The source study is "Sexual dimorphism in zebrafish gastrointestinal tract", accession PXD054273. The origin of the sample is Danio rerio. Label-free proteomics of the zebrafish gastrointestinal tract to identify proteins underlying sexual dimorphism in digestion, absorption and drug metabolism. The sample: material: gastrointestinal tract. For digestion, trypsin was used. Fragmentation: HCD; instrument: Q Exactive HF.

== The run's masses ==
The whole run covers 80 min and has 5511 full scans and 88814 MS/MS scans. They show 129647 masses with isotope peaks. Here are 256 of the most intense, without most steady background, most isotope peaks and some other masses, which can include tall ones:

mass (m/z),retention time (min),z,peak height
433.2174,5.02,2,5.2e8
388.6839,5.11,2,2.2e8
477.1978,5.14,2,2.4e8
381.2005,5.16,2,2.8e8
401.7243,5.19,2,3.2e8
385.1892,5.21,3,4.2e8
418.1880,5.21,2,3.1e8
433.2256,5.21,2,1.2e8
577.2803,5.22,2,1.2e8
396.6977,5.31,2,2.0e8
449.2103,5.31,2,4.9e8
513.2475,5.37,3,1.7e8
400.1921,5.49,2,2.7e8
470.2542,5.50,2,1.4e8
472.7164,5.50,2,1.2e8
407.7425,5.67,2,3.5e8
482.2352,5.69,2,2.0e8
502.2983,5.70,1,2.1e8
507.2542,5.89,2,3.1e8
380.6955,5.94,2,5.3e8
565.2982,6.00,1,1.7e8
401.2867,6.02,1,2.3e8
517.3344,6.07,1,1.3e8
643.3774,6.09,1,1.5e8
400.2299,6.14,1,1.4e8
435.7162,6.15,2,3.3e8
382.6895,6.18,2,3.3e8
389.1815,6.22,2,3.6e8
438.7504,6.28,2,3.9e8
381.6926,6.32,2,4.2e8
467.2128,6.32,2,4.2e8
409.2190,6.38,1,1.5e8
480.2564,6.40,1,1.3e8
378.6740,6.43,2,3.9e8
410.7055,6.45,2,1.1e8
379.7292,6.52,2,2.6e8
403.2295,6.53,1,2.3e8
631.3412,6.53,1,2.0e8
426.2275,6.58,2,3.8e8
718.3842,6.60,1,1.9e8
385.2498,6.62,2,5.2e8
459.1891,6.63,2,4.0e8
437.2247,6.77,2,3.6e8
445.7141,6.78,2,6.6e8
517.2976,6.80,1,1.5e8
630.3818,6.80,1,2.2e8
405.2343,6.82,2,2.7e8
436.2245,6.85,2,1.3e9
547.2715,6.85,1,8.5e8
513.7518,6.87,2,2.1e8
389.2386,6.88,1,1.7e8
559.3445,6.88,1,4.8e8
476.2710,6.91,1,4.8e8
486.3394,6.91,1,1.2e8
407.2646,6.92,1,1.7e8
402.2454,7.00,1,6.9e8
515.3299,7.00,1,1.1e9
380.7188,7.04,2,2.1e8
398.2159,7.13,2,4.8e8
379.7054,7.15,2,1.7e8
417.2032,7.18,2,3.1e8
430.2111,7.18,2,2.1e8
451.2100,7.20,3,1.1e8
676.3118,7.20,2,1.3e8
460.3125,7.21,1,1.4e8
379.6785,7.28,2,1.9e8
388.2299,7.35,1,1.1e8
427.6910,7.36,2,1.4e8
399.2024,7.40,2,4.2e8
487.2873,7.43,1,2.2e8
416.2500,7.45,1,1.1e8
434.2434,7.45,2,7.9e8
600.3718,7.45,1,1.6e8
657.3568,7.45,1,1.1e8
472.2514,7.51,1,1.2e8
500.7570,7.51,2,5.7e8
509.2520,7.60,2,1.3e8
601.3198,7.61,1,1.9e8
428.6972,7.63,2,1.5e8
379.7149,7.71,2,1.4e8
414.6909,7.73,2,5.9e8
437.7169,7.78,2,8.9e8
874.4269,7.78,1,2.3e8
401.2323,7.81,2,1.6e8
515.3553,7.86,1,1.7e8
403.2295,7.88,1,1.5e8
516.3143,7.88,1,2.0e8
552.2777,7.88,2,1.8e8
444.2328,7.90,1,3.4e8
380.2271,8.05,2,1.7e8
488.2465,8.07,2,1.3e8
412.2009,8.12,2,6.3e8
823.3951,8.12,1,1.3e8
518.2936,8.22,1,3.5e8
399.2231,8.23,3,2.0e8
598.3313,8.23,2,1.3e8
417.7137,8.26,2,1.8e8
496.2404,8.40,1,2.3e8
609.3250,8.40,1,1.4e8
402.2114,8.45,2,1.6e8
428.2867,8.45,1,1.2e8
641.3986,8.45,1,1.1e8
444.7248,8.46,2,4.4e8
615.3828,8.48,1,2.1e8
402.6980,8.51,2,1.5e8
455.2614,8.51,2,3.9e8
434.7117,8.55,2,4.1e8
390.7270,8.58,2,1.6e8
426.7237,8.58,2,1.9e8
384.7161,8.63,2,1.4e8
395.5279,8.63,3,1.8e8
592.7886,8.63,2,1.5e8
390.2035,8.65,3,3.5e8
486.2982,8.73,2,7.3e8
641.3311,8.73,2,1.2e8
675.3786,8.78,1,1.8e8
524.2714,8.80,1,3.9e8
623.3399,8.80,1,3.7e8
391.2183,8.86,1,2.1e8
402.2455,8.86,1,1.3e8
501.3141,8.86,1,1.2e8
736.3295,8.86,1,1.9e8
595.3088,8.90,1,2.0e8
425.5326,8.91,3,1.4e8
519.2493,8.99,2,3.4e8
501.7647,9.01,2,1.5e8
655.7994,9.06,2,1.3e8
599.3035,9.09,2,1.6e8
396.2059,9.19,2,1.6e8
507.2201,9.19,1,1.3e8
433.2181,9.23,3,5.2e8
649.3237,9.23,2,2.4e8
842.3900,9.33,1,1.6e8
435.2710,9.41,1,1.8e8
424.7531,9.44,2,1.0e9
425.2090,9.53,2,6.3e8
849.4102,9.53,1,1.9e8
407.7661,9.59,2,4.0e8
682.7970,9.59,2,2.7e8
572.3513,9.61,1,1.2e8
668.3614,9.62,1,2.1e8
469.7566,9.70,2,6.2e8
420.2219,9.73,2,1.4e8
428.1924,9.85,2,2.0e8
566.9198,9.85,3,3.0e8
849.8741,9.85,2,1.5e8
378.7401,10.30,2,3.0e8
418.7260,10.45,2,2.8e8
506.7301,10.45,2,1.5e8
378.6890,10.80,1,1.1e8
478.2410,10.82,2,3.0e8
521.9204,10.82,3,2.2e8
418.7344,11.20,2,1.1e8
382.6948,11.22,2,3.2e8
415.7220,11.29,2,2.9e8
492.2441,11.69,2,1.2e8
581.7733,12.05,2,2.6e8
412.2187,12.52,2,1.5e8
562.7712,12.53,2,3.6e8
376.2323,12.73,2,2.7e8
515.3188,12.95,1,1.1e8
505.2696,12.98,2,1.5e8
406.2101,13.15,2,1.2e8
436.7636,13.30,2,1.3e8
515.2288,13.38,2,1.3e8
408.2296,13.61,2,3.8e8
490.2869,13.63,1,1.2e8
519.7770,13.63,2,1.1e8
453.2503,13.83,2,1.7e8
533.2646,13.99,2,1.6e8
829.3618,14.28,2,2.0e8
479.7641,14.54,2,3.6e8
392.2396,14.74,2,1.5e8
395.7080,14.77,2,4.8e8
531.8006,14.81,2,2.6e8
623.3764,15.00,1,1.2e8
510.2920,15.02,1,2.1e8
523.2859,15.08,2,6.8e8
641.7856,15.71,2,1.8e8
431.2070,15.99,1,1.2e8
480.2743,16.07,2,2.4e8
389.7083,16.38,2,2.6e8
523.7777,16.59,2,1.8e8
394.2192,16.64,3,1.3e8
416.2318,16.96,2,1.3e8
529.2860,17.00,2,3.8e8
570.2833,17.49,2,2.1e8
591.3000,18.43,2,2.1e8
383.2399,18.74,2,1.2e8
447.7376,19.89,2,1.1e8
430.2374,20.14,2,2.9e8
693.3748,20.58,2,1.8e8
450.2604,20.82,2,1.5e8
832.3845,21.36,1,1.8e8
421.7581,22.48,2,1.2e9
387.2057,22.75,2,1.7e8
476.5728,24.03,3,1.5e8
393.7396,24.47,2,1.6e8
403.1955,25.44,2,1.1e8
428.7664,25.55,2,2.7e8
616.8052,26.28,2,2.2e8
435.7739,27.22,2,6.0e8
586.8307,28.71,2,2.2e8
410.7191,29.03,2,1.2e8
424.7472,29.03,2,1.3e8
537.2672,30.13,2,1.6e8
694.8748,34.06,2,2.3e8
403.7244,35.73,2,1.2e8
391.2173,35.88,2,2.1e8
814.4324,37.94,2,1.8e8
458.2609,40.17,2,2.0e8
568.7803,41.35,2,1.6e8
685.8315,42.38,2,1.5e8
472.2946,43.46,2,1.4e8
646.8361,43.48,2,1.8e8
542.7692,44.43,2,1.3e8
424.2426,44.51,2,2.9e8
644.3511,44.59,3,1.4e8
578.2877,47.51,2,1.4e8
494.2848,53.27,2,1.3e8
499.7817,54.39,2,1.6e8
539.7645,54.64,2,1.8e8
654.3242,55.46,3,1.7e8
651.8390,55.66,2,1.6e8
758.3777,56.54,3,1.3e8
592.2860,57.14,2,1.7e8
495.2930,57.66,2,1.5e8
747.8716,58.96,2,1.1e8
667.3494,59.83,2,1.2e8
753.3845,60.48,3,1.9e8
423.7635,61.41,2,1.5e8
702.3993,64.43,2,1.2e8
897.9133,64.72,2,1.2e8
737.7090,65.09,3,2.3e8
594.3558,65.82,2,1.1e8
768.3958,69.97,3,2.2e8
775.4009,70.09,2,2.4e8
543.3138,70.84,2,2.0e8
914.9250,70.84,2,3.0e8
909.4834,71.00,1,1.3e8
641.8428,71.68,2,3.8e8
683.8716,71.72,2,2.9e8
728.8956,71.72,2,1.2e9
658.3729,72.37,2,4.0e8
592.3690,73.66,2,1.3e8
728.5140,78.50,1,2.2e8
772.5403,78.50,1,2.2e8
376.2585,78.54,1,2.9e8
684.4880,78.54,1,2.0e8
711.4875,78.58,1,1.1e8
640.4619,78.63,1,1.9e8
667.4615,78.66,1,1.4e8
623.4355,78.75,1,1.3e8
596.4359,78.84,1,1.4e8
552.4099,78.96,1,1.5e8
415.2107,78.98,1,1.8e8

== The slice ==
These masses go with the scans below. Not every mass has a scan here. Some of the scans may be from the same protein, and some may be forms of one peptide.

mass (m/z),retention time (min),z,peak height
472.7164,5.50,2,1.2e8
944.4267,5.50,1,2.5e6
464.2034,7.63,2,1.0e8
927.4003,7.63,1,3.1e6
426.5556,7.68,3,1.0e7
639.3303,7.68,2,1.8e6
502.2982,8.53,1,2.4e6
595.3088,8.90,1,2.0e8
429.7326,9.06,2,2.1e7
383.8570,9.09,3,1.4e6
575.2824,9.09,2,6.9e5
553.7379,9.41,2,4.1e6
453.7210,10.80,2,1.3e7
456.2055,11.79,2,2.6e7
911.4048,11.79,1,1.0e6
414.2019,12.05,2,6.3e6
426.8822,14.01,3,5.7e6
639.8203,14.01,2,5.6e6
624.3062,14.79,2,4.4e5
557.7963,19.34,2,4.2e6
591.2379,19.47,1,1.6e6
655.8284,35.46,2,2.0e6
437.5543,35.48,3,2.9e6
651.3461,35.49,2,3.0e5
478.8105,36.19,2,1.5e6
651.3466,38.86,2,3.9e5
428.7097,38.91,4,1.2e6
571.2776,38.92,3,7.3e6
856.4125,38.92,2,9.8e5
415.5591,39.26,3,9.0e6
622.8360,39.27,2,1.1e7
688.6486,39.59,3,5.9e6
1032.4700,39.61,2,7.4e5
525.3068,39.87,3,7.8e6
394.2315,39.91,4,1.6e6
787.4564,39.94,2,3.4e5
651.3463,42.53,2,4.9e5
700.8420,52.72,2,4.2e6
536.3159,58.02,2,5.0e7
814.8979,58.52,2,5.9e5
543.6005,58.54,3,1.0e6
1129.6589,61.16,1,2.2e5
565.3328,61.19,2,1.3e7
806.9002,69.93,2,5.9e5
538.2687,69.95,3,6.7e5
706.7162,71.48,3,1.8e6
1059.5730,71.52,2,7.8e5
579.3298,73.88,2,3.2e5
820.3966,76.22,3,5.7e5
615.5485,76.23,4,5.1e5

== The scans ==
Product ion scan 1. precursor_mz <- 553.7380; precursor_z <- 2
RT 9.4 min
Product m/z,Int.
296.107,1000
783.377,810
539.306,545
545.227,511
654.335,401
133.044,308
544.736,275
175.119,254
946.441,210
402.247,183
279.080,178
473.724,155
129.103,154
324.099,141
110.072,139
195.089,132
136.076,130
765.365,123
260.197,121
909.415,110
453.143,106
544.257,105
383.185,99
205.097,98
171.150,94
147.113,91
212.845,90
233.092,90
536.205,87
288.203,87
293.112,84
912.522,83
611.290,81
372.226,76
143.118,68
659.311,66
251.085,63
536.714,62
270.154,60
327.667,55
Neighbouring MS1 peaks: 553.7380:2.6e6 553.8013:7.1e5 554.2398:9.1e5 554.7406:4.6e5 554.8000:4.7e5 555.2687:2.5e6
Match: C[Carbamidomethyl]YEDHNLR
Confidence in the match: 99%
Protein: Nicastrin (ncstn, Q5XLR3)
Peak annotations: 110.072 [Imm-H] | 133.044 [a1] | 136.076 [Imm-Y] | 175.119 [y1] | 270.154 [y4++] | 288.203 [y2] | 293.112 [internal-YE] | 296.107 [a2] | 324.099 [b2] | 327.667 [y5++] | 383.185 [y6-H2O++] | 402.247 [y3] | 453.143 [b3] | 473.724 [y7++] | 539.306 [y4] | 544.736 [precursor-H2O++] | 545.227 [precursor-NH3++] | 654.335 [y5] | 765.365 [y6-H2O] | 783.377 [y6] | 946.441 [y7]

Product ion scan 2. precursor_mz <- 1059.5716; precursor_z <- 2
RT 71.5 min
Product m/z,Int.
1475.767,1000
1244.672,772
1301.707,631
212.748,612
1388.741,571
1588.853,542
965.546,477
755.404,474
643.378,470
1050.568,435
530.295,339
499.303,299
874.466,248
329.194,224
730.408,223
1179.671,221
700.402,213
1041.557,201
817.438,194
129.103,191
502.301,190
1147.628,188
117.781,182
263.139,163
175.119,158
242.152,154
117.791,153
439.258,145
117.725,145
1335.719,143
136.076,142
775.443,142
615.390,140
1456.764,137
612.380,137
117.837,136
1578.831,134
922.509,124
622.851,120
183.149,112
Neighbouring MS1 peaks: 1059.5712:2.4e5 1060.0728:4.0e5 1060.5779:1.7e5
Match: KGGSSILSSGPPQFYIGLGPR
Confidence in the match: 99%
Protein: Nicastrin (ncstn, Q5XLR3)
Peak annotations: 136.076 [Imm-Y] | 175.119 [y1] | 329.194 [y3] | 499.303 [y5] | 502.301 [a6] | 530.295 [b6] | 612.380 [y6] | 622.851 [y11++] | 643.378 [b7] | 730.408 [b8] | 775.443 [y7] | 817.438 [b9] | 874.466 [b10] | 922.509 [y8] | 1050.568 [y9] | 1147.628 [y10] | 1244.672 [y11] | 1301.707 [y12] | 1388.741 [y13] | 1475.767 [y14] | 1588.853 [y15]

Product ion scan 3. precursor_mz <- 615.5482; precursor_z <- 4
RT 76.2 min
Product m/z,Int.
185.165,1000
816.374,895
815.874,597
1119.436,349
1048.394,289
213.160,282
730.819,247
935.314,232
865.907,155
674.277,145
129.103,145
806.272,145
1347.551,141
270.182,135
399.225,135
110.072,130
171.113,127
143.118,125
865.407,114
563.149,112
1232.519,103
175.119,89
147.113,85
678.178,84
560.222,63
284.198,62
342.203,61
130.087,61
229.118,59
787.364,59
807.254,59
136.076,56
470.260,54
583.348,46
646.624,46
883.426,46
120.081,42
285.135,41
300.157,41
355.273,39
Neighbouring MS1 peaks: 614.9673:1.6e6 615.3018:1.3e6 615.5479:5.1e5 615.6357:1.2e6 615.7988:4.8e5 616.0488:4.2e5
Match: HFNEYRDELKPFMDDYLVK
Confidence in the match: 60%
Protein: Apolipoprotein A-Ib (apoa1b, A0A0R4IKF0), if the peptide is right
Peak annotations: 110.072 [Imm-H] | 120.081 [Imm-F] | 129.103 [y1-H2O] | 130.087 [y1-NH3] | 136.076 [Imm-Y] | 147.113 [y1] | 285.135 [b2] | 646.624 [b15+++] | 865.407 [y7-H2O] | 883.426 [y7]

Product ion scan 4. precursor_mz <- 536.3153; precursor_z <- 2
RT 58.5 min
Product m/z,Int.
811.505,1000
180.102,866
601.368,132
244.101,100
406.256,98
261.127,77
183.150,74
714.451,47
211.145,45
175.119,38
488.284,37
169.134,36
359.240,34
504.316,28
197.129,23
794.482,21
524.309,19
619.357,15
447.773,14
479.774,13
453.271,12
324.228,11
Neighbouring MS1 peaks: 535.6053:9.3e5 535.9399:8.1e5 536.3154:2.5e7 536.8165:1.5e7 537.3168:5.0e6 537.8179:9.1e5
Match: LM[Oxidation]PILEAIR
Confidence in the match: 99%
Protein: Apolipoprotein A-Ib (apoa1b, A0A0R4IKF0)
Peak annotations: 175.119 [y1] | 183.150 [internal-PI-CO] | 197.129 [b2-CH4SO] | 211.145 [internal-PI] | 261.127 [b2] | 324.228 [internal-PIL] | 359.240 [y3] | 406.256 [y7++] | 447.773 [y8-CH4SO++] | 453.271 [internal-PILE] | 479.774 [y8++] | 488.284 [y4] | 504.316 [precursor-CH4SO++] | 524.309 [internal-PILEA] | 601.368 [y5] | 714.451 [y6] | 794.482 [y7-NH3] | 811.505 [y7]

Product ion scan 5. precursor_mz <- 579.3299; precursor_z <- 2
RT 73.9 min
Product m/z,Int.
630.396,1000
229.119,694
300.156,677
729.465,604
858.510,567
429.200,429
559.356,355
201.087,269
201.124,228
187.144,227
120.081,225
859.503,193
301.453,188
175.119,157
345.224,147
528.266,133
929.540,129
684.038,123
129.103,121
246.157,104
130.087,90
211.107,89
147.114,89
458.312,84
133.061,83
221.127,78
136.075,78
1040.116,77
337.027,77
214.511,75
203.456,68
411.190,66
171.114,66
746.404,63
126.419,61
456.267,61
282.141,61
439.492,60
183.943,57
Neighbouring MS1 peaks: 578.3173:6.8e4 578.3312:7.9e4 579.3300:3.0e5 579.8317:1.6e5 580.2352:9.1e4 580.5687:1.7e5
Match: [Formyl]-SLAEVATLVAR
Confidence in the match: 80%
Next best: S[Formyl]LAEVATLVAR, probability 5%
These differ only in where the modification sits.
Protein: Nicastrin (ncstn, Q5XLR3)
Peak annotations (best match): 171.114 [internal-VA] | 175.119 [y1] | 201.087 [internal-AE] | 201.124 [a2] | 211.107 [b2-H2O] | 229.119 [b2] | 246.157 [y2] | 300.156 [b3] | 345.224 [y3] | 411.190 [b4-H2O] | 429.200 [b4] | 456.267 [y9-H2O++] | 458.312 [y4] | 528.266 [b5] | 559.356 [y5] | 630.396 [y6] | 729.465 [y7] | 858.510 [y8] | 929.540 [y9]

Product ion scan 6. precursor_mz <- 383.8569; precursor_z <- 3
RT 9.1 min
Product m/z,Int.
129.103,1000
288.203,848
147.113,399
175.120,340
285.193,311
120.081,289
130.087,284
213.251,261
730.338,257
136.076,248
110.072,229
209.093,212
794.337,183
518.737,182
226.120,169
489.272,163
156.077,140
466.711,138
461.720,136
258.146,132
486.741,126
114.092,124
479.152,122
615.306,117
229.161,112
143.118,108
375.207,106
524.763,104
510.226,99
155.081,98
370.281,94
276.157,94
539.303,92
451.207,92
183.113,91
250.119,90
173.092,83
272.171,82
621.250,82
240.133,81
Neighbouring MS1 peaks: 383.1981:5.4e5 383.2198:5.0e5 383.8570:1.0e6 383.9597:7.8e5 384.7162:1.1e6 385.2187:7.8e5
Match: LNKDM[Oxidation]EDLR
Confidence in the match: 99%
Protein: Apolipoprotein A-Ib (apoa1b, A0A0R4IKF0)
Peak annotations: 175.120 [y1] | 288.203 [y2] | 461.720 [y7++] | 486.741 [y8-CH4SO++] | 510.226 [y8-NH3++] | 518.737 [y8++] | 730.338 [y6-CH4SO] | 794.337 [y6]

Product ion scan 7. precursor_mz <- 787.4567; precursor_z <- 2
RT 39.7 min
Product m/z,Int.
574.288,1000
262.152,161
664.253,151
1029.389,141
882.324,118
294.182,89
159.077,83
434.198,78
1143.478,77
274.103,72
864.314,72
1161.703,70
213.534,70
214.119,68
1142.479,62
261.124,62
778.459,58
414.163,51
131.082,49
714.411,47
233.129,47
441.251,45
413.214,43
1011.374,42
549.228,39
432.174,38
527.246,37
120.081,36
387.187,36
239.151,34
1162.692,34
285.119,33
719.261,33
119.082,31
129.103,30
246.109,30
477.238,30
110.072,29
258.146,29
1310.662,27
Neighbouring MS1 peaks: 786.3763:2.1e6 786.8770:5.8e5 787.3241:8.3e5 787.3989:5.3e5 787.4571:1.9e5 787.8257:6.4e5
Match: VRPIPGLVLTDHEK
Confidence in the match: 55%
Protein: Nicastrin (ncstn, Q5XLR3), if the peptide is right
Peak annotations: 110.072 [Imm-H] | 129.103 [y1-H2O] | 239.151 [b2-NH3] | 258.146 [y2-H2O] | 413.214 [y3] | 714.411 [b13++] | 778.459 [precursor-H2O++] | 1161.703 [b11]

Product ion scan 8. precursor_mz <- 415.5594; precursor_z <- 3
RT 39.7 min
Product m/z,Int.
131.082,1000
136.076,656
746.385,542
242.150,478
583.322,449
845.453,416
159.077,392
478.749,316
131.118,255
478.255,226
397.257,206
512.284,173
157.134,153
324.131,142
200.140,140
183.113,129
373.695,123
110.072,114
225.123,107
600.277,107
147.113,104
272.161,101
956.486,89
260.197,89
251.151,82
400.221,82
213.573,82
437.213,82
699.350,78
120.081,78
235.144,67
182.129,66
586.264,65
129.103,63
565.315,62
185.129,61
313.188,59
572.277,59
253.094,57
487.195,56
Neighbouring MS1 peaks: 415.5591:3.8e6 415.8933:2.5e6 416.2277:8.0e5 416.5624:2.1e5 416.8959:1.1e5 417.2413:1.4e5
Match: SALQVYADHLK
Confidence in the match: 99%
Protein: Apolipoprotein A-Ib (apoa1b, A0A0R4IKF0)
Peak annotations: 110.072 [Imm-H] | 129.103 [y1-H2O] | 131.082 [a2] | 136.076 [Imm-Y] | 147.113 [y1] | 157.134 [internal-AL-CO] | 159.077 [b2] | 185.129 [internal-AL] | 242.150 [internal-LQ] | 251.151 [internal-HL] | 253.094 [internal-DH] | 260.197 [y2] | 272.161 [b3] | 313.188 [internal-ALQ] | 324.131 [internal-ADH] | 373.695 [y6++] | 397.257 [y3] | 400.221 [b4] | 437.213 [internal-ADHL] | 478.255 [y8-H2O++] | 478.749 [y8-NH3++] | 487.195 [internal-YADH] | 512.284 [y4] | 565.315 [y5-H2O] | 583.322 [y5] | 746.385 [y6] | 845.453 [y7] | 956.486 [y8-NH3]

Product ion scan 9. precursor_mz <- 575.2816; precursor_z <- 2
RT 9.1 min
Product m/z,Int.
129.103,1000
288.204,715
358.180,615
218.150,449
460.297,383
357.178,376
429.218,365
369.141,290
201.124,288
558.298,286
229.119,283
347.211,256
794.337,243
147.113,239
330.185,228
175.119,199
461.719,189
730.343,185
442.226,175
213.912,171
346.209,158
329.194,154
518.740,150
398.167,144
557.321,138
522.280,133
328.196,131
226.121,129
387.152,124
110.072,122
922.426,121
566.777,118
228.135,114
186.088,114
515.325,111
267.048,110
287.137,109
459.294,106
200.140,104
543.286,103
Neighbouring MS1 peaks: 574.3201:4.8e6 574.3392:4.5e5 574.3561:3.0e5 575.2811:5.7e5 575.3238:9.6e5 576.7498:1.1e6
Same neutral mass as scan 6, at another charge and at about the same time. Recurring here: scan 6's y1, y2, y6, y7++ and y8++.
Match: LNKDM[Oxidation]EDLR
Confidence in the match: 99%
Protein: Apolipoprotein A-Ib (apoa1b, A0A0R4IKF0)
Peak annotations: 175.119 [y1] | 200.140 [a2] | 228.135 [b2] | 288.204 [y2] | 461.719 [y7++] | 518.740 [y8++] | 543.286 [precursor-CH4SO++] | 730.343 [y6-CH4SO] | 794.337 [y6] | 922.426 [y7]

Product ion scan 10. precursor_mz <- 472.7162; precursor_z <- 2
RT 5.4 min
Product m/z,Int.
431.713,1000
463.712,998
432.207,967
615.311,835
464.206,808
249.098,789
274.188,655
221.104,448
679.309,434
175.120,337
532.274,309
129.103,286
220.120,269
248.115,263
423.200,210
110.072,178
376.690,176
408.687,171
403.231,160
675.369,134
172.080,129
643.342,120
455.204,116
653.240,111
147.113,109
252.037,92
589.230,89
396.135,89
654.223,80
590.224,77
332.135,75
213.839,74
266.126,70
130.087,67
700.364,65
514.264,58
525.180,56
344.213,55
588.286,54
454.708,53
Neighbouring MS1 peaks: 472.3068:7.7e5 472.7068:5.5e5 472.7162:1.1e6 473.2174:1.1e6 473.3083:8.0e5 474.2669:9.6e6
Match: QHM[Oxidation]EEVR
Confidence in the match: 99%
Protein: Apolipoprotein A-Ib (apoa1b, A0A0R4IKF0)
Peak annotations: 110.072 [Imm-H] | 175.120 [y1] | 248.115 [b2-H2O] | 249.098 [b2-NH3] | 266.126 [b2] | 274.188 [y2] | 376.690 [y6-CH4SO++] | 396.135 [b3-NH3] | 403.231 [y3] | 408.687 [y6++] | 463.712 [precursor-H2O++] | 464.206 [precursor-NH3++] | 514.264 [y4-H2O] | 525.180 [b4-NH3] | 532.274 [y4] | 615.311 [y5-CH4SO] | 653.240 [b5-H2O] | 654.223 [b5-NH3] | 679.309 [y5]

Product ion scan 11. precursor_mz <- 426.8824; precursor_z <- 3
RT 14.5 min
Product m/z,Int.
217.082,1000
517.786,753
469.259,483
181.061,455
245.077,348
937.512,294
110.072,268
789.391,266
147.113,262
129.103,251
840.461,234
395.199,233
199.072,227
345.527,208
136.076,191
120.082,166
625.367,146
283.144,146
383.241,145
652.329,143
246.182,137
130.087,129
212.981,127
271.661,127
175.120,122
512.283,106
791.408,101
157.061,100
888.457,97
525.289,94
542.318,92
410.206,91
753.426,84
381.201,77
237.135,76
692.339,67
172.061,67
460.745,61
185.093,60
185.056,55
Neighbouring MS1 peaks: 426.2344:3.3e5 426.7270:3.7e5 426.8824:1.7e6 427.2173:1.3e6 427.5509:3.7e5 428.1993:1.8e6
Match: DEPPSQLEHVK
Confidence in the match: 99%
Protein: Apolipoprotein A-Ib (apoa1b, A0A0R4IKF0)
Peak annotations: 110.072 [Imm-H] | 129.103 [y1-H2O] | 130.087 [y1-NH3] | 147.113 [y1] | 185.093 [internal-PS] | 217.082 [a2] | 237.135 [internal-HV] | 245.077 [b2] | 246.182 [y2] | 345.527 [y9+++] | 383.241 [y3] | 410.206 [internal-PPSQ] | 460.745 [y8-NH3++] | 469.259 [y8++] | 512.283 [y4] | 517.786 [y9++] | 625.367 [y5] | 652.329 [internal-PPSQLE] | 692.339 [internal-PSQLEH] | 753.426 [y6] | 840.461 [y7] | 937.512 [y8]

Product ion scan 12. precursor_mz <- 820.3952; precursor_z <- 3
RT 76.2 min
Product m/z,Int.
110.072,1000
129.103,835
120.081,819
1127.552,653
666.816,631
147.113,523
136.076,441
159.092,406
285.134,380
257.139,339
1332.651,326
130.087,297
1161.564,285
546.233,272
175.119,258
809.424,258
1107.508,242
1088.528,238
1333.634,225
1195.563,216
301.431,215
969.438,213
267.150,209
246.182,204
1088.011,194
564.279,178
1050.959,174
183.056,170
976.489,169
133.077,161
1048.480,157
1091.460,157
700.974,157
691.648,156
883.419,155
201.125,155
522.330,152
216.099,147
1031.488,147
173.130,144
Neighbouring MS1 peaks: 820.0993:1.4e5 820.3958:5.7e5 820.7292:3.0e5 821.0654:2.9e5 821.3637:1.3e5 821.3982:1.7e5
Match: HFNEYRDELKPFMDDYLVK
Confidence in the match: 99%
Protein: Apolipoprotein A-Ib (apoa1b, A0A0R4IKF0)
Peak annotations: 110.072 [Imm-H] | 120.081 [Imm-F] | 129.103 [y1-H2O] | 130.087 [y1-NH3] | 136.076 [Imm-Y] | 147.113 [y1] | 246.182 [y2] | 257.139 [a2] | 285.134 [b2] | 522.330 [y4] | 546.233 [b8++] | 564.279 [y9++] | 666.816 [b10++] | 883.419 [y7] | 969.438 [b15++] | 1050.959 [b16++] | 1088.011 [y17++] | 1091.460 [b8] | 1107.508 [b17++] | 1127.552 [y9] | 1161.564 [y18++] | 1332.651 [b10]

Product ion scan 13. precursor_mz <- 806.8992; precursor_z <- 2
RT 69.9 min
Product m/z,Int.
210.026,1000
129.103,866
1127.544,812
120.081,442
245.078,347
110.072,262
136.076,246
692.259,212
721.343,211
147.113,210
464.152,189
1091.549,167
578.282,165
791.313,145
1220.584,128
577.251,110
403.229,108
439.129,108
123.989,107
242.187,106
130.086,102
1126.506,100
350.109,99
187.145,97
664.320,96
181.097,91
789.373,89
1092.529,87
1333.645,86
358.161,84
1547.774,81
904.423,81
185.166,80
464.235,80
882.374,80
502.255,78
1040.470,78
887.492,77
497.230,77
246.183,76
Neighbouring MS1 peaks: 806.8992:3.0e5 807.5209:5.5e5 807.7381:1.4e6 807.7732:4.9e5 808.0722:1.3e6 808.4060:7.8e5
Compared with scan 12, this peptide measures about 846.38 Da lighter. Shared peaks include that scan's y1, y2 and y9. Shifted by that mass: scan 12's b8 to 245.078 (b2 here).
Match: DELKPFMDDYLVK
Confidence in the match: 90%
Protein: Apolipoprotein A-Ib (apoa1b, A0A0R4IKF0)
Peak annotations: 120.081 [Imm-F] | 129.103 [y1-H2O] | 130.086 [y1-NH3] | 136.076 [Imm-Y] | 147.113 [y1] | 245.078 [b2] | 246.183 [y2] | 358.161 [b3] | 1127.544 [y9]

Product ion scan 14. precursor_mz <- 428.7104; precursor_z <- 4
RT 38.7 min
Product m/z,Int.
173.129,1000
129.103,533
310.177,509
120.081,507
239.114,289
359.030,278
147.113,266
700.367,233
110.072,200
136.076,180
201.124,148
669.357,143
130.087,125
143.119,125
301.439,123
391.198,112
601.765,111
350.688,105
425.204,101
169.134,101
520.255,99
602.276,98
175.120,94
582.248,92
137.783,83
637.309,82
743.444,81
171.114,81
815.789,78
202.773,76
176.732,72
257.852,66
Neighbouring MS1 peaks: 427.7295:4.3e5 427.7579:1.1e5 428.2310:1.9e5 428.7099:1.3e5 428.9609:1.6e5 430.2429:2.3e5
Match: SLTHLDDTEFKDYK
Confidence in the match: 90%
Protein: Apolipoprotein A-Ib (apoa1b, A0A0R4IKF0)
Peak annotations: 110.072 [Imm-H] | 120.081 [Imm-F] | 129.103 [y1-H2O] | 130.087 [y1-NH3] | 136.076 [Imm-Y] | 147.113 [y1] | 173.129 [a2] | 201.124 [b2] | 239.114 [internal-TH] | 310.177 [y2] | 350.688 [y5++] | 391.198 [internal-FKD] | 425.204 [y3] | 637.309 [y10++] | 700.367 [y5]

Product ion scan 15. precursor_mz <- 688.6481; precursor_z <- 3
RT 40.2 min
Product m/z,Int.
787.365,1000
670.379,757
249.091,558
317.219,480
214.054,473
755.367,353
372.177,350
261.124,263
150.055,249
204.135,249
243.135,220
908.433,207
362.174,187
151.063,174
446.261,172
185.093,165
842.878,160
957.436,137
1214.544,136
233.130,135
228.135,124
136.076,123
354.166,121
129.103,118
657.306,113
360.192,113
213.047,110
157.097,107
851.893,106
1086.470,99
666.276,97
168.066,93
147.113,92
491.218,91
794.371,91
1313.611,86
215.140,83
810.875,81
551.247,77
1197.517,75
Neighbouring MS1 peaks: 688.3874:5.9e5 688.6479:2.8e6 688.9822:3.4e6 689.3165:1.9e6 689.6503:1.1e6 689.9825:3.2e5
Match: TM[Oxidation]LEPYVQEYKDQM[Oxidation]EK
Confidence in the match: 99%
Protein: Apolipoprotein A-Ib (apoa1b, A0A0R4IKF0)
Peak annotations: 129.103 [y1-H2O] | 136.076 [Imm-Y] | 147.113 [y1] | 185.093 [b2-CH4SO] | 215.140 [internal-LE-CO] | 228.135 [internal-VQ] | 233.130 [internal-PY-CO] | 243.135 [internal-LE] | 249.091 [b2] | 261.124 [internal-PY] | 360.192 [internal-PYV] | 362.174 [b3] | 491.218 [b4] | 551.247 [y4] | 657.306 [y10++] | 666.276 [y5] | 755.367 [y12-CH4SO++] | 787.365 [y12++] | 794.371 [y6] | 842.878 [y13-H2O++] | 851.893 [y13++] | 908.433 [y14++] | 957.436 [y7] | 1086.470 [y8] | 1197.517 [y9-NH3] | 1214.544 [y9] | 1313.611 [y10]

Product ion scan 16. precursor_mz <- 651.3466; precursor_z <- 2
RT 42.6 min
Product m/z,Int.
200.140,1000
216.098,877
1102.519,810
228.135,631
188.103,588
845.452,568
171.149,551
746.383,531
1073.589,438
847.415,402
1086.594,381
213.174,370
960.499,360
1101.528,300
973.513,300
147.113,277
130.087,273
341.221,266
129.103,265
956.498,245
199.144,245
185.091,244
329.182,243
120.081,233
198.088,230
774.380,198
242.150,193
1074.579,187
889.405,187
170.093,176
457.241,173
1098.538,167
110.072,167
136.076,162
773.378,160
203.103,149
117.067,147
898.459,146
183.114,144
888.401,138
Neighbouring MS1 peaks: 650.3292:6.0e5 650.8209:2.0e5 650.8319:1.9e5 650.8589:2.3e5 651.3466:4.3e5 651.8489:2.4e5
Relative to scan 8, this peptide measures about 57.02 Da heavier. Recurring here: that scan's y1, y6 and y7. Moved by the same mass: that scan's b2 to 216.098, b3 to 329.182, b4 to 457.241.
Match: [Carbamidomethyl]-SALQVYADHLK
Confidence in the match: 50%
Protein: Apolipoprotein A-Ib (apoa1b, A0A0R4IKF0), if the peptide is right
Peak annotations: 110.072 [Imm-H] | 117.067 [a1] | 129.103 [y1-H2O] | 130.087 [y1-NH3] | 136.076 [Imm-Y] | 147.113 [y1] | 188.103 [a2] | 198.088 [b2-H2O] | 200.140 [internal-QV-CO] | 216.098 [b2] | 228.135 [internal-QV] | 242.150 [internal-LQ] | 329.182 [b3] | 341.221 [internal-LQV] | 457.241 [b4] | 746.383 [y6] | 773.378 [b7-NH3] | 845.452 [y7] | 973.513 [y8] | 1086.594 [y9]

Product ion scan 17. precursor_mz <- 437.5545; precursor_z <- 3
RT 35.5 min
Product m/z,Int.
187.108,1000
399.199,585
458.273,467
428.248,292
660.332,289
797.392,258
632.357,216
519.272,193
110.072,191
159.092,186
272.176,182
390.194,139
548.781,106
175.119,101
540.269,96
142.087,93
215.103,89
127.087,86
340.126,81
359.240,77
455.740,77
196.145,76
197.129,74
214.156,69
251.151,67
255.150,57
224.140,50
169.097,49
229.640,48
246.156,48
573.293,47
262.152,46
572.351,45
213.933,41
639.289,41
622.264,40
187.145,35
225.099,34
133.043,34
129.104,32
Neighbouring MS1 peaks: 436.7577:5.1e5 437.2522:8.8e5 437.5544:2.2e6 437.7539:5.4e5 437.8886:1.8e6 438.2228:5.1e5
Match: DVWIHSDPVSR
Confidence in the match: 99%
Protein: Nicastrin (ncstn, Q5XLR3)
Peak annotations: 110.072 [Imm-H] | 159.092 [Imm-W] | 175.119 [y1] | 187.108 [a2] | 197.129 [internal-PV] | 215.103 [b2] | 225.099 [internal-HS] | 229.640 [y4++] | 251.151 [internal-IH] | 262.152 [y2] | 340.126 [internal-HSD] | 390.194 [y7-H2O++] | 399.199 [y7++] | 455.740 [y8++] | 458.273 [y4] | 540.269 [y9-NH3++] | 548.781 [y9++] | 660.332 [y6] | 797.392 [y7]

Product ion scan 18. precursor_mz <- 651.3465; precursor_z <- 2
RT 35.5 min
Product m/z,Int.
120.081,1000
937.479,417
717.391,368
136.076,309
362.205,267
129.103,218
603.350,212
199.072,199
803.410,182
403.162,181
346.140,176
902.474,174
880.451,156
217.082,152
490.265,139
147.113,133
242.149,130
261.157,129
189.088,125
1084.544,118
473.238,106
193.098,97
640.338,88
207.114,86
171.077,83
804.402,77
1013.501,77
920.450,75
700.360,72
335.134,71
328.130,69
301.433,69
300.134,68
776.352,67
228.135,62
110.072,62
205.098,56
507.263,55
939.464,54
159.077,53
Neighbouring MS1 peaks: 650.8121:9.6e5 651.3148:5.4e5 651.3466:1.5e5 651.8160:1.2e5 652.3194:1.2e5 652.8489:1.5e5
Relative to scan 8, this peptide measures about 57.02 Da heavier. Recurring here: that scan's b2 and y1. Shifted by that mass: scan 8's y5 to 640.338, y6 to 803.410, y7 to 902.474.
Match: SALQVYADH[Carbamidomethyl]LK
Confidence in the match: 50%
Next best: SALQVYAD[Carbamidomethyl]HLK, probability 20%
These differ only in where the modification sits.
Protein: Apolipoprotein A-Ib (apoa1b, A0A0R4IKF0), if the peptide is right
Peak annotations (best match): 110.072 [Imm-H] | 129.103 [y1-H2O] | 136.076 [Imm-Y] | 147.113 [y1] | 159.077 [b2] | 507.263 [y8-NH3++] | 640.338 [y5] | 803.410 [y6] | 902.474 [y7] | 1013.501 [y8-NH3]

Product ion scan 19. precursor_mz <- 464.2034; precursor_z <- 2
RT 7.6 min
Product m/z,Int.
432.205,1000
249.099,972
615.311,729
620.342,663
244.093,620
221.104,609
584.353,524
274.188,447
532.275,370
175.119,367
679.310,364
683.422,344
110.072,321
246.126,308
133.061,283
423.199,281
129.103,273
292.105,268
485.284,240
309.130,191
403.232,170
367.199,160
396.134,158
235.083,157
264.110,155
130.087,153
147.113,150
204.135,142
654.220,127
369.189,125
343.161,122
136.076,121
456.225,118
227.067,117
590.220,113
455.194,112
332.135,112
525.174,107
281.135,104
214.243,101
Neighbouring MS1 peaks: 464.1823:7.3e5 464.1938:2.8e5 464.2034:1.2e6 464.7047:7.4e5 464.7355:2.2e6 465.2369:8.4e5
Relative to scan 10, the neutral mass is about 17.03 Da lighter. Shared peaks include scan 10's y1, y2, y3, y4 and y5. Moved by the same mass: scan 10's b2 to 249.099.
Match: [Gln->pyro-Glu]-QHM[Oxidation]EEVR
Confidence in the match: 99%
Protein: Apolipoprotein A-Ib (apoa1b, A0A0R4IKF0)
Peak annotations: 110.072 [Imm-H] | 175.119 [y1] | 221.104 [a2] | 249.099 [b2] | 274.188 [y2] | 332.135 [b3-CH4SO] | 396.134 [b3] | 403.232 [y3] | 432.205 [precursor-CH4SO++] | 525.174 [b4] | 532.275 [y4] | 590.220 [b5-CH4SO] | 615.311 [y5-CH4SO] | 654.220 [b5] | 679.310 [y5]

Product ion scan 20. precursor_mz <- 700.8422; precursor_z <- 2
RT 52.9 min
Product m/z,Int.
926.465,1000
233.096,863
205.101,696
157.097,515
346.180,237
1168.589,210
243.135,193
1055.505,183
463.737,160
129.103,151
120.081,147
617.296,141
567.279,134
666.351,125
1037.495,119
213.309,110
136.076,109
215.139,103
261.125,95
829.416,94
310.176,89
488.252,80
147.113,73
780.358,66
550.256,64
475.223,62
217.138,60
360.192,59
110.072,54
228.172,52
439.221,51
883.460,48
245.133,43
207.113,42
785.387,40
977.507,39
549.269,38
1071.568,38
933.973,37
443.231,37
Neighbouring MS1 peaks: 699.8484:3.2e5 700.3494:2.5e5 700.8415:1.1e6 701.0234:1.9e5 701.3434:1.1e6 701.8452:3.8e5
Match: TMLEPYVQEYK
Confidence in the match: 99%
Protein: Apolipoprotein A-Ib (apoa1b, A0A0R4IKF0)
Peak annotations: 129.103 [y1-H2O] | 136.076 [Imm-Y] | 147.113 [y1] | 205.101 [a2] | 215.139 [internal-LE-CO] | 217.138 [internal-ML-CO] | 233.096 [b2] | 243.135 [internal-LE] | 245.133 [internal-ML] | 261.125 [internal-PY] | 310.176 [y2] | 346.180 [b3] | 360.192 [internal-PYV] | 439.221 [y3] | 463.737 [y7++] | 475.223 [b4] | 488.252 [internal-PYVQ] | 549.269 [y4-H2O] | 550.256 [y4-NH3] | 567.279 [y4] | 617.296 [internal-PYVQE] | 666.351 [y5] | 780.358 [internal-PYVQEY] | 829.416 [y6] | 926.465 [y7] | 1037.495 [y8-H2O] | 1055.505 [y8] | 1168.589 [y9]

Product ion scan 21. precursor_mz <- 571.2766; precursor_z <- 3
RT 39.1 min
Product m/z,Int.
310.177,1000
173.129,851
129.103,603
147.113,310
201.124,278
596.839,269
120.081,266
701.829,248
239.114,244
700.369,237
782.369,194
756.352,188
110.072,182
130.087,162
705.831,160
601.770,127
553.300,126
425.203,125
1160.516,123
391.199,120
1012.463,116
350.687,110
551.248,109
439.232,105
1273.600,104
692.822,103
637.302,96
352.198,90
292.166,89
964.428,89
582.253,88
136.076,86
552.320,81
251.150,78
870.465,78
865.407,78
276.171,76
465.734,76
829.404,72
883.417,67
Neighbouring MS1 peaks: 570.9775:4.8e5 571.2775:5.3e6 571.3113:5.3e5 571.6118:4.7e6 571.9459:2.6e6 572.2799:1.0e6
Same neutral mass as scan 14, at another charge and at about the same time. Recurring here: that scan's b2, y1, y2, y3, y5, y5++ and y10++.
Match: SLTHLDDTEFKDYK
Confidence in the match: 99%
Protein: Apolipoprotein A-Ib (apoa1b, A0A0R4IKF0)
Peak annotations: 110.072 [Imm-H] | 120.081 [Imm-F] | 129.103 [y1-H2O] | 130.087 [y1-NH3] | 136.076 [Imm-Y] | 147.113 [y1] | 173.129 [a2] | 201.124 [b2] | 239.114 [internal-TH] | 251.150 [internal-HL] | 276.171 [internal-FK] | 292.166 [y2-H2O] | 310.177 [y2] | 350.687 [y5++] | 352.198 [internal-LTH] | 391.199 [internal-FKD] | 425.203 [y3] | 439.232 [b4] | 465.734 [y7++] | 552.320 [b5] | 553.300 [y4] | 637.302 [y10++] | 692.822 [b12-H2O++] | 700.369 [y5] | 701.829 [b12++] | 705.831 [y11++] | 756.352 [y12++] | 782.369 [b7] | 829.404 [y6] | 865.407 [b8-H2O] | 883.417 [b8] | 1012.463 [b9] | 1160.516 [y9] | 1273.600 [y10]

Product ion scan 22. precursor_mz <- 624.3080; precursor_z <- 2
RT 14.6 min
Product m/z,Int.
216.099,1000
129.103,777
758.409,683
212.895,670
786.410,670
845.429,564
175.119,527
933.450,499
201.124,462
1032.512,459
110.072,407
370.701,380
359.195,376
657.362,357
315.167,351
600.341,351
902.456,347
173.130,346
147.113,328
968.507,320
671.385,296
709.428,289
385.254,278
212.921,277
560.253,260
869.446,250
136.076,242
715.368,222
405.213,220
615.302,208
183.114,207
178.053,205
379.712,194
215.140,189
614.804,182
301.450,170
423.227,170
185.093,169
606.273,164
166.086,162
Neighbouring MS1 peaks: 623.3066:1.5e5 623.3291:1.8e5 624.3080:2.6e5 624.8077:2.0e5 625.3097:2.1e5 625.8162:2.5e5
Match: SQVM[Oxidation]DATNPIR
Confidence in the match: 99%
Protein: Apolipoprotein A-Ib (apoa1b, A0A0R4IKF0)
Peak annotations: 175.119 [y1] | 216.099 [b2] | 315.167 [b3] | 385.254 [y3] | 600.341 [y5] | 615.302 [precursor-H2O++] | 671.385 [y6] | 786.410 [y7] | 869.446 [y8-CH4SO] | 933.450 [y8] | 1032.512 [y9]

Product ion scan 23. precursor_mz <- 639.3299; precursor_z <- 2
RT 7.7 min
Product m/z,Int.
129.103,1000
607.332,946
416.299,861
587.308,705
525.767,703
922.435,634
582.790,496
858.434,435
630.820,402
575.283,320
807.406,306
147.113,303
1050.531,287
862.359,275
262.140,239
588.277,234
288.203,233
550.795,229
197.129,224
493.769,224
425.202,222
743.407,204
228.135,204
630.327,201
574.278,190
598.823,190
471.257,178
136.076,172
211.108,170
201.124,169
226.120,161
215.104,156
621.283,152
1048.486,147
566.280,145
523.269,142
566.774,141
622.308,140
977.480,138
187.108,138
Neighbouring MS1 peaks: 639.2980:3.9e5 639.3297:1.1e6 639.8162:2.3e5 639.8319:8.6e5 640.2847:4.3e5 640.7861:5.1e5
Relative to scan 6, this peptide measures about 128.10 Da heavier. Shifted by that mass, divided by the ion's charge: that scan's y2 to 416.299 (y3 here), y6 to 922.435 (y7 here), y7++ to 525.767 (y8++ here), y8++ to 582.790 (y9++ here).
Match: LNKDM[Oxidation]EDLRK
Confidence in the match: 99%
Protein: Apolipoprotein A-Ib (apoa1b, A0A0R4IKF0)
Peak annotations: 129.103 [y1-H2O] | 147.113 [y1] | 211.108 [b2-NH3] | 228.135 [b2] | 416.299 [y3] | 471.257 [b4] | 493.769 [y8-CH4SO++] | 525.767 [y8++] | 566.280 [b9++] | 574.278 [y9-NH3++] | 582.790 [y9++] | 607.332 [precursor-CH4SO++] | 630.327 [precursor-H2O++] | 630.820 [precursor-NH3++] | 743.407 [y6-CH4SO] | 807.406 [y6] | 858.434 [y7-CH4SO] | 862.359 [b7] | 922.435 [y7] | 1050.531 [y8]

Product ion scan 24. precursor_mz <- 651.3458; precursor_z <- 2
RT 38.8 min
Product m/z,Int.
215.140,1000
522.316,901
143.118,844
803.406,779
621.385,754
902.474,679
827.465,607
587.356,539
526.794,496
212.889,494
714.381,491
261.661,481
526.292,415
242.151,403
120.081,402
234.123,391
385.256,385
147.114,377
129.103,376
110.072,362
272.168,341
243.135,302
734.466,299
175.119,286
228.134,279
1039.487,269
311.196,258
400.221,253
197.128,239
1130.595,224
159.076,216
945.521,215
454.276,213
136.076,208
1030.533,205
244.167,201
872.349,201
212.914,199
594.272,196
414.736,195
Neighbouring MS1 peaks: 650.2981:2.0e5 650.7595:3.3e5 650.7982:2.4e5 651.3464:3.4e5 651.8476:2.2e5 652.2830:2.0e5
Compared with scan 8, this peptide measures about 57.02 Da heavier. Shared peaks include scan 8's b2, b4 and y1. Moved by the same mass: scan 8's y3 to 454.276, y6 to 803.406, y7 to 902.474.
Match: SALQVYADH[Carbamidomethyl]LK
Confidence in the match: 70%
Protein: Apolipoprotein A-Ib (apoa1b, A0A0R4IKF0), if the peptide is right
Peak annotations: 110.072 [Imm-H] | 129.103 [y1-H2O] | 136.076 [Imm-Y] | 147.114 [y1] | 159.076 [b2] | 244.167 [a3] | 400.221 [b4] | 454.276 [y3] | 803.406 [y6] | 902.474 [y7] | 1030.533 [y8]

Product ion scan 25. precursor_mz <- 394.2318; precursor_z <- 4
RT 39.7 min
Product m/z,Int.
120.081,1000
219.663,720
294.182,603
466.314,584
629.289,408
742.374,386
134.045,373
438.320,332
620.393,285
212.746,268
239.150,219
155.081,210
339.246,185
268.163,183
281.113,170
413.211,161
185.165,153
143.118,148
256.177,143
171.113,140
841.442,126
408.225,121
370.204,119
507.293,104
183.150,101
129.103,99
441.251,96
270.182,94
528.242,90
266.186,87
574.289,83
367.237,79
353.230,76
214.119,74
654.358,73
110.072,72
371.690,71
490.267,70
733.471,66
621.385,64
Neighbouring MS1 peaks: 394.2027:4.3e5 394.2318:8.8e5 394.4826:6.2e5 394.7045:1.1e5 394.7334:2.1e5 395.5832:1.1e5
Match: VRPIPGLVLTDHEK
Confidence in the match: 99%
Protein: Nicastrin (ncstn, Q5XLR3)
Peak annotations: 110.072 [Imm-H] | 129.103 [y1-H2O] | 239.150 [b2-NH3] | 256.177 [b2] | 270.182 [internal-GLV] | 353.230 [b3] | 367.237 [b7++] | 370.204 [y10+++] | 371.690 [y6++] | 413.211 [y3] | 438.320 [a4] | 466.314 [b4] | 528.242 [y4] | 620.393 [b6] | 629.289 [y5] | 733.471 [b7] | 742.374 [y6] | 841.442 [y7]

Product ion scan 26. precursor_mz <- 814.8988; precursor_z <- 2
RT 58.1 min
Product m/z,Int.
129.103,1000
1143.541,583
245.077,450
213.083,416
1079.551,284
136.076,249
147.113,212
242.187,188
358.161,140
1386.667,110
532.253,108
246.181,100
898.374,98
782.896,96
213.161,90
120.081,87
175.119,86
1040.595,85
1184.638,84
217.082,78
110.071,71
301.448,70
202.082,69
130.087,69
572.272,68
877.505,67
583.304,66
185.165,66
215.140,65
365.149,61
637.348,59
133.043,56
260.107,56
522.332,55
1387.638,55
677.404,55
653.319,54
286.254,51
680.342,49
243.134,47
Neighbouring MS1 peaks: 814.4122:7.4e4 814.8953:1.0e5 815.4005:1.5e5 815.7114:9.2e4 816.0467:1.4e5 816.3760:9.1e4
Against scan 13, the neutral mass is about 16.00 Da heavier. The peaks in common include that scan's b2, b3, y1 and y2. Moved by the same mass: scan 13's y9 to 1143.541.
Match: DELKPFM[Oxidation]DDYLVK
Confidence in the match: 99%
Protein: Apolipoprotein A-Ib (apoa1b, A0A0R4IKF0)
Peak annotations: 120.081 [Imm-F] | 129.103 [y1-H2O] | 130.087 [y1-NH3] | 136.076 [Imm-Y] | 147.113 [y1] | 217.082 [a2] | 245.077 [b2] | 246.181 [y2] | 358.161 [b3] | 522.332 [y4] | 572.272 [y9++] | 583.304 [b5] | 782.896 [precursor-CH4SO++] | 1143.541 [y9]

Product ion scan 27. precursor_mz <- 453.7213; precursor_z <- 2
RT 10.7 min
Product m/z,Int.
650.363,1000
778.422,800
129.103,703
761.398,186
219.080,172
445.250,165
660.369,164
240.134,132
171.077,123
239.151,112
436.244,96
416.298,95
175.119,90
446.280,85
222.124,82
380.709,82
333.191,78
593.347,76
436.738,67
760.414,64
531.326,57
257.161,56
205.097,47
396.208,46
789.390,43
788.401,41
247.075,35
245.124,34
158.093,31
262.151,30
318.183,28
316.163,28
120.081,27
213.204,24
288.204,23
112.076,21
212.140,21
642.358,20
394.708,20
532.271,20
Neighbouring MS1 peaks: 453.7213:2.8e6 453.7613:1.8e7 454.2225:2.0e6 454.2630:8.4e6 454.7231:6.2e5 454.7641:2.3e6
Match: DMEDLRK
Confidence in the match: 90%
Protein: Apolipoprotein A-Ib (apoa1b, A0A0R4IKF0)
Peak annotations: 129.103 [y1-H2O] | 219.080 [a2] | 247.075 [b2] | 257.161 [y4-H2O++] | 396.208 [y6++] | 416.298 [y3] | 531.326 [y4] | 642.358 [y5-H2O] | 660.369 [y5]

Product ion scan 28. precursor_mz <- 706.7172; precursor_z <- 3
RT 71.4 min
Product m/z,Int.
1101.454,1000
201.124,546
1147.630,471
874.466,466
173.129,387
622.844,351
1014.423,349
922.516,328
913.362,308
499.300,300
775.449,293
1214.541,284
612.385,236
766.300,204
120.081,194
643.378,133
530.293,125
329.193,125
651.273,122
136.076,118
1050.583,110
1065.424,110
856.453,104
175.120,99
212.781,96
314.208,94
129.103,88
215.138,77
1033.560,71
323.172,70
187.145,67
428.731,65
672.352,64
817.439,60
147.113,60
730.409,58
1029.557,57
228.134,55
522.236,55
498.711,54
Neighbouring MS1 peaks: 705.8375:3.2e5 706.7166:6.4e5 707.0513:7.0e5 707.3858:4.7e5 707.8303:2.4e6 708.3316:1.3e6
Same neutral mass as scan 2, in a different charge state and at about the same time. Recurring here: that scan's y3, y5, y6, y7, y8, y9, y10 and y11++.
Match: KGGSSILSSGPPQFYIGLGPR
Confidence in the match: 99%
Protein: Nicastrin (ncstn, Q5XLR3)
Peak annotations: 120.081 [Imm-F] | 136.076 [Imm-Y] | 173.129 [internal-SI-CO] | 175.120 [y1] | 201.124 [internal-SI] | 228.134 [internal-GLG] | 314.208 [internal-SIL] | 323.172 [internal-PPQ] | 329.193 [y3] | 428.731 [b10-H2O++] | 499.300 [y5] | 530.293 [b6] | 612.385 [y6] | 622.844 [y11++] | 643.378 [b7] | 672.352 [b14++] | 730.409 [b8] | 775.449 [y7] | 817.439 [b9] | 856.453 [b10-H2O] | 874.466 [b10] | 922.516 [y8] | 1033.560 [y9-NH3] | 1050.583 [y9] | 1147.630 [y10]

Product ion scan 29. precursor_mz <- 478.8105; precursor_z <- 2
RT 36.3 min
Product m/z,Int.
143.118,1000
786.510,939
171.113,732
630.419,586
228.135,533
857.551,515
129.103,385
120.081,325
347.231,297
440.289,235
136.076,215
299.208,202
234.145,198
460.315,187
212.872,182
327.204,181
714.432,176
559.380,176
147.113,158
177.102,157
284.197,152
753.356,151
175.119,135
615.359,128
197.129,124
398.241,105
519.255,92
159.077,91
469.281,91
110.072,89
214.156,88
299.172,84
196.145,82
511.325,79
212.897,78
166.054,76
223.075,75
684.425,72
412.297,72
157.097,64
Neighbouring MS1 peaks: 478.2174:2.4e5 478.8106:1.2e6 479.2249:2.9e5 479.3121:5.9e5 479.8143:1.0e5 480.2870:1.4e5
Match: VAGVAVIISK
Confidence in the match: 99%
Protein: Nicastrin (ncstn, Q5XLR3)
Peak annotations: 129.103 [y1-H2O] | 143.118 [a2] | 147.113 [y1] | 157.097 [internal-GV] | 171.113 [b2] | 228.135 [b3] | 234.145 [y2] | 284.197 [internal-AVI] | 299.172 [internal-AGVA] | 299.208 [a4] | 327.204 [b4] | 347.231 [y3] | 398.241 [b5] | 460.315 [y4] | 559.380 [y5] | 630.419 [y6] | 786.510 [y8] | 857.551 [y9]

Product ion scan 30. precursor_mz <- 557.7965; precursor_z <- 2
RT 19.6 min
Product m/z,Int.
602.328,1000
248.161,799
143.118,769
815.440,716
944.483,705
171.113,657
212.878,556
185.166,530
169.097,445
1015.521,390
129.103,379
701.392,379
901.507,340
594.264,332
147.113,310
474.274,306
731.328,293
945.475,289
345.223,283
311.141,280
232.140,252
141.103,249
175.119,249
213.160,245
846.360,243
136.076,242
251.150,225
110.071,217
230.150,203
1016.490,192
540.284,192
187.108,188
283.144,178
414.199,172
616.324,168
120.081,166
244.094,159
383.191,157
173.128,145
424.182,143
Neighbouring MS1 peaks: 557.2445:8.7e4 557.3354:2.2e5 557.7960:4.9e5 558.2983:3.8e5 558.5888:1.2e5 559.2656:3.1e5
Match: VAENVQE[Carbamidomethyl]LR
Confidence in the match: 55%
Protein: Apolipoprotein A-Ib (apoa1b, A0A0R4IKF0), if the peptide is right
Peak annotations: 143.118 [a2] | 171.113 [b2] | 175.119 [y1] | 414.199 [b4] | 474.274 [y3] | 602.328 [y4] | 701.392 [y5] | 815.440 [y6] | 944.483 [y7] | 1015.521 [y8]

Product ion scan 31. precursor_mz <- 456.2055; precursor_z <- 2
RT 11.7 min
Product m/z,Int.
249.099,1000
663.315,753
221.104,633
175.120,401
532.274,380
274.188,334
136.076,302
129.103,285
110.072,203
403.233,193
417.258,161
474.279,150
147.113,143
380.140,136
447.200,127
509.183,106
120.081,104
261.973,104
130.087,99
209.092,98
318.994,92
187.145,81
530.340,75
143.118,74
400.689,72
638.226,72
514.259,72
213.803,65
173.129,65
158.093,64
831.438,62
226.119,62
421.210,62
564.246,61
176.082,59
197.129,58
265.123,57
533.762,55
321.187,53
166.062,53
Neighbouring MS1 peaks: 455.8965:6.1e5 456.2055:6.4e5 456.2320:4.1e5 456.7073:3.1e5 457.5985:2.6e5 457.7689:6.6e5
Relative to scan 19, the neutral mass is about 16.00 Da lighter. Recurring here: that scan's b2, y1, y2, y3 and y4. Moved by the same mass: that scan's b3 to 380.140, b4 to 509.183, b5 to 638.226, y5 to 663.315.
Match: [Gln->pyro-Glu]-QHMEEVR
Confidence in the match: 99%
Protein: Apolipoprotein A-Ib (apoa1b, A0A0R4IKF0)
Peak annotations: 110.072 [Imm-H] | 158.093 [y1-NH3] | 175.120 [y1] | 221.104 [a2] | 249.099 [b2] | 274.188 [y2] | 380.140 [b3] | 400.689 [y6++] | 403.233 [y3] | 447.200 [precursor-H2O++] | 509.183 [b4] | 514.259 [y4-H2O] | 532.274 [y4] | 638.226 [b5] | 663.315 [y5]

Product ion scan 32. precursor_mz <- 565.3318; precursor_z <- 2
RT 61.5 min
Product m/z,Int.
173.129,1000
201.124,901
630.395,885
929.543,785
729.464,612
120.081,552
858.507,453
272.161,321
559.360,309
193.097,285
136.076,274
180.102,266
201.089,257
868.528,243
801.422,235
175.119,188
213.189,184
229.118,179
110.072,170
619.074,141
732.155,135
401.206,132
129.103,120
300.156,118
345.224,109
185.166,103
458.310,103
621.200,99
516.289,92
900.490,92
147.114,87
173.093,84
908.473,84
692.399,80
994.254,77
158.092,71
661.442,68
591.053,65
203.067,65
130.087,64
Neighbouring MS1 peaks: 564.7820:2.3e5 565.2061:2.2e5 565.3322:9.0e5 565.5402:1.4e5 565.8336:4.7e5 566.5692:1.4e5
Match: SLAEVATLVAR
Confidence in the match: 99%
Protein: Nicastrin (ncstn, Q5XLR3)
Peak annotations: 158.092 [y1-NH3] | 173.093 [internal-AT] | 173.129 [a2] | 175.119 [y1] | 201.089 [internal-AE] | 201.124 [b2] | 229.118 [internal-EV] | 272.161 [b3] | 300.156 [internal-AEV] | 345.224 [y3] | 401.206 [b4] | 458.310 [y4] | 559.360 [y5] | 630.395 [y6] | 729.464 [y7] | 858.507 [y8] | 929.543 [y9]

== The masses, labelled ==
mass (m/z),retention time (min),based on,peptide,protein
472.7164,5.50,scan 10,QHM[Oxidation]EEVR,apoa1b
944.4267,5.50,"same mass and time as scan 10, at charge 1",QHM[Oxidation]EEVR,apoa1b
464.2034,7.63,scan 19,[Gln->pyro-Glu]-QHM[Oxidation]EEVR,apoa1b
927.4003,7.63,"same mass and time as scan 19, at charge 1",[Gln->pyro-Glu]-QHM[Oxidation]EEVR,apoa1b
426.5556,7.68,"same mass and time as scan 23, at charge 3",LNKDM[Oxidation]EDLRK,apoa1b
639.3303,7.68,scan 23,LNKDM[Oxidation]EDLRK,apoa1b
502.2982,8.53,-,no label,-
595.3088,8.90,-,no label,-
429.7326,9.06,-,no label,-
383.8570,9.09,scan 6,LNKDM[Oxidation]EDLR,apoa1b
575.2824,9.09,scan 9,LNKDM[Oxidation]EDLR,apoa1b
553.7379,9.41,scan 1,C[Carbamidomethyl]YEDHNLR,ncstn
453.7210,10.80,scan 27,DMEDLRK,apoa1b
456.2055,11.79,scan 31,[Gln->pyro-Glu]-QHMEEVR,apoa1b
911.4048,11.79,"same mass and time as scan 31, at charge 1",[Gln->pyro-Glu]-QHMEEVR,apoa1b
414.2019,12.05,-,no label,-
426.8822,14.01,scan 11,DEPPSQLEHVK,apoa1b
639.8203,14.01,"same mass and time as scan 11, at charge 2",DEPPSQLEHVK,apoa1b
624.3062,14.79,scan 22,SQVM[Oxidation]DATNPIR,apoa1b
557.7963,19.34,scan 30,VAENVQE[Carbamidomethyl]LR (uncertain),"apoa1b, if the peptide is right"
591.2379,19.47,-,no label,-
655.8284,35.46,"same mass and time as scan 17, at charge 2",DVWIHSDPVSR,ncstn
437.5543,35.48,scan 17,DVWIHSDPVSR,ncstn
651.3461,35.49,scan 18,SALQVYADH[Carbamidomethyl]LK (uncertain),"apoa1b, if the peptide is right"
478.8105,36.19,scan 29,VAGVAVIISK,ncstn
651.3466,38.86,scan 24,SALQVYADH[Carbamidomethyl]LK (uncertain),"apoa1b, if the peptide is right"
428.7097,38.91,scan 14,SLTHLDDTEFKDYK,apoa1b
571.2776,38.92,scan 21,SLTHLDDTEFKDYK,apoa1b
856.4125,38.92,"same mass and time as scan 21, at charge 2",SLTHLDDTEFKDYK,apoa1b
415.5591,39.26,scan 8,SALQVYADHLK,apoa1b
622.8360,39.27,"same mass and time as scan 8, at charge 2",SALQVYADHLK,apoa1b
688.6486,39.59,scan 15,TM[Oxidation]LEPYVQEYKDQM[Oxidation]EK,apoa1b
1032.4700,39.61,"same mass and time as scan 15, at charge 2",TM[Oxidation]LEPYVQEYKDQM[Oxidation]EK,apoa1b
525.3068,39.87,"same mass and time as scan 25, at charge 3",VRPIPGLVLTDHEK,ncstn
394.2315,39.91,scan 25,VRPIPGLVLTDHEK,ncstn
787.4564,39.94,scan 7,VRPIPGLVLTDHEK (uncertain),"ncstn, if the peptide is right"
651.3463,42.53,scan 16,[Carbamidomethyl]-SALQVYADHLK (uncertain),"apoa1b, if the peptide is right"
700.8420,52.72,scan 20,TMLEPYVQEYK,apoa1b
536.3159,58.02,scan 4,LM[Oxidation]PILEAIR,apoa1b
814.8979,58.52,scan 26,DELKPFM[Oxidation]DDYLVK,apoa1b
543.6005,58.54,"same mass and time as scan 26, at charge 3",DELKPFM[Oxidation]DDYLVK,apoa1b
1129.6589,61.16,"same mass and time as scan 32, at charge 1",SLAEVATLVAR,ncstn
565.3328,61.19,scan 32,SLAEVATLVAR,ncstn
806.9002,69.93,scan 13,DELKPFMDDYLVK,apoa1b
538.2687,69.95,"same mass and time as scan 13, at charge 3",DELKPFMDDYLVK,apoa1b
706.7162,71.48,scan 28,KGGSSILSSGPPQFYIGLGPR,ncstn
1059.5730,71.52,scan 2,KGGSSILSSGPPQFYIGLGPR,ncstn
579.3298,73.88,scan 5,[Formyl]-SLAEVATLVAR (site uncertain),ncstn
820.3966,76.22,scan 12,HFNEYRDELKPFMDDYLVK,apoa1b
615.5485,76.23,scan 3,HFNEYRDELKPFMDDYLVK (uncertain),"apoa1b, if the peptide is right"

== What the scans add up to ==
- Scans 1, 2, 5, 17, 25, 28, 29 and 32: 6 peptides of Nicastrin (ncstn, Q5XLR3). These scans cover residues 108-117, 183-190, 364-374, 421-434, 474-484 and 534-554 of its 707 residues. Scan 7 may belong here too.
- Scans 4, 6, 8, 9, 10, 11, 12, 13, 14, 15, 19, 20, 21, 22, 23, 26, 27 and 31: 13 peptides of Apolipoprotein A-Ib (apoa1b, A0A0R4IKF0). These scans cover residues 23-44, 50-63, 89-99, 102-111, 127-145, 148-154, 179-187 and 199-214 of its 257 residues. Scans 3, 16, 18, 24 and 30 may belong here too.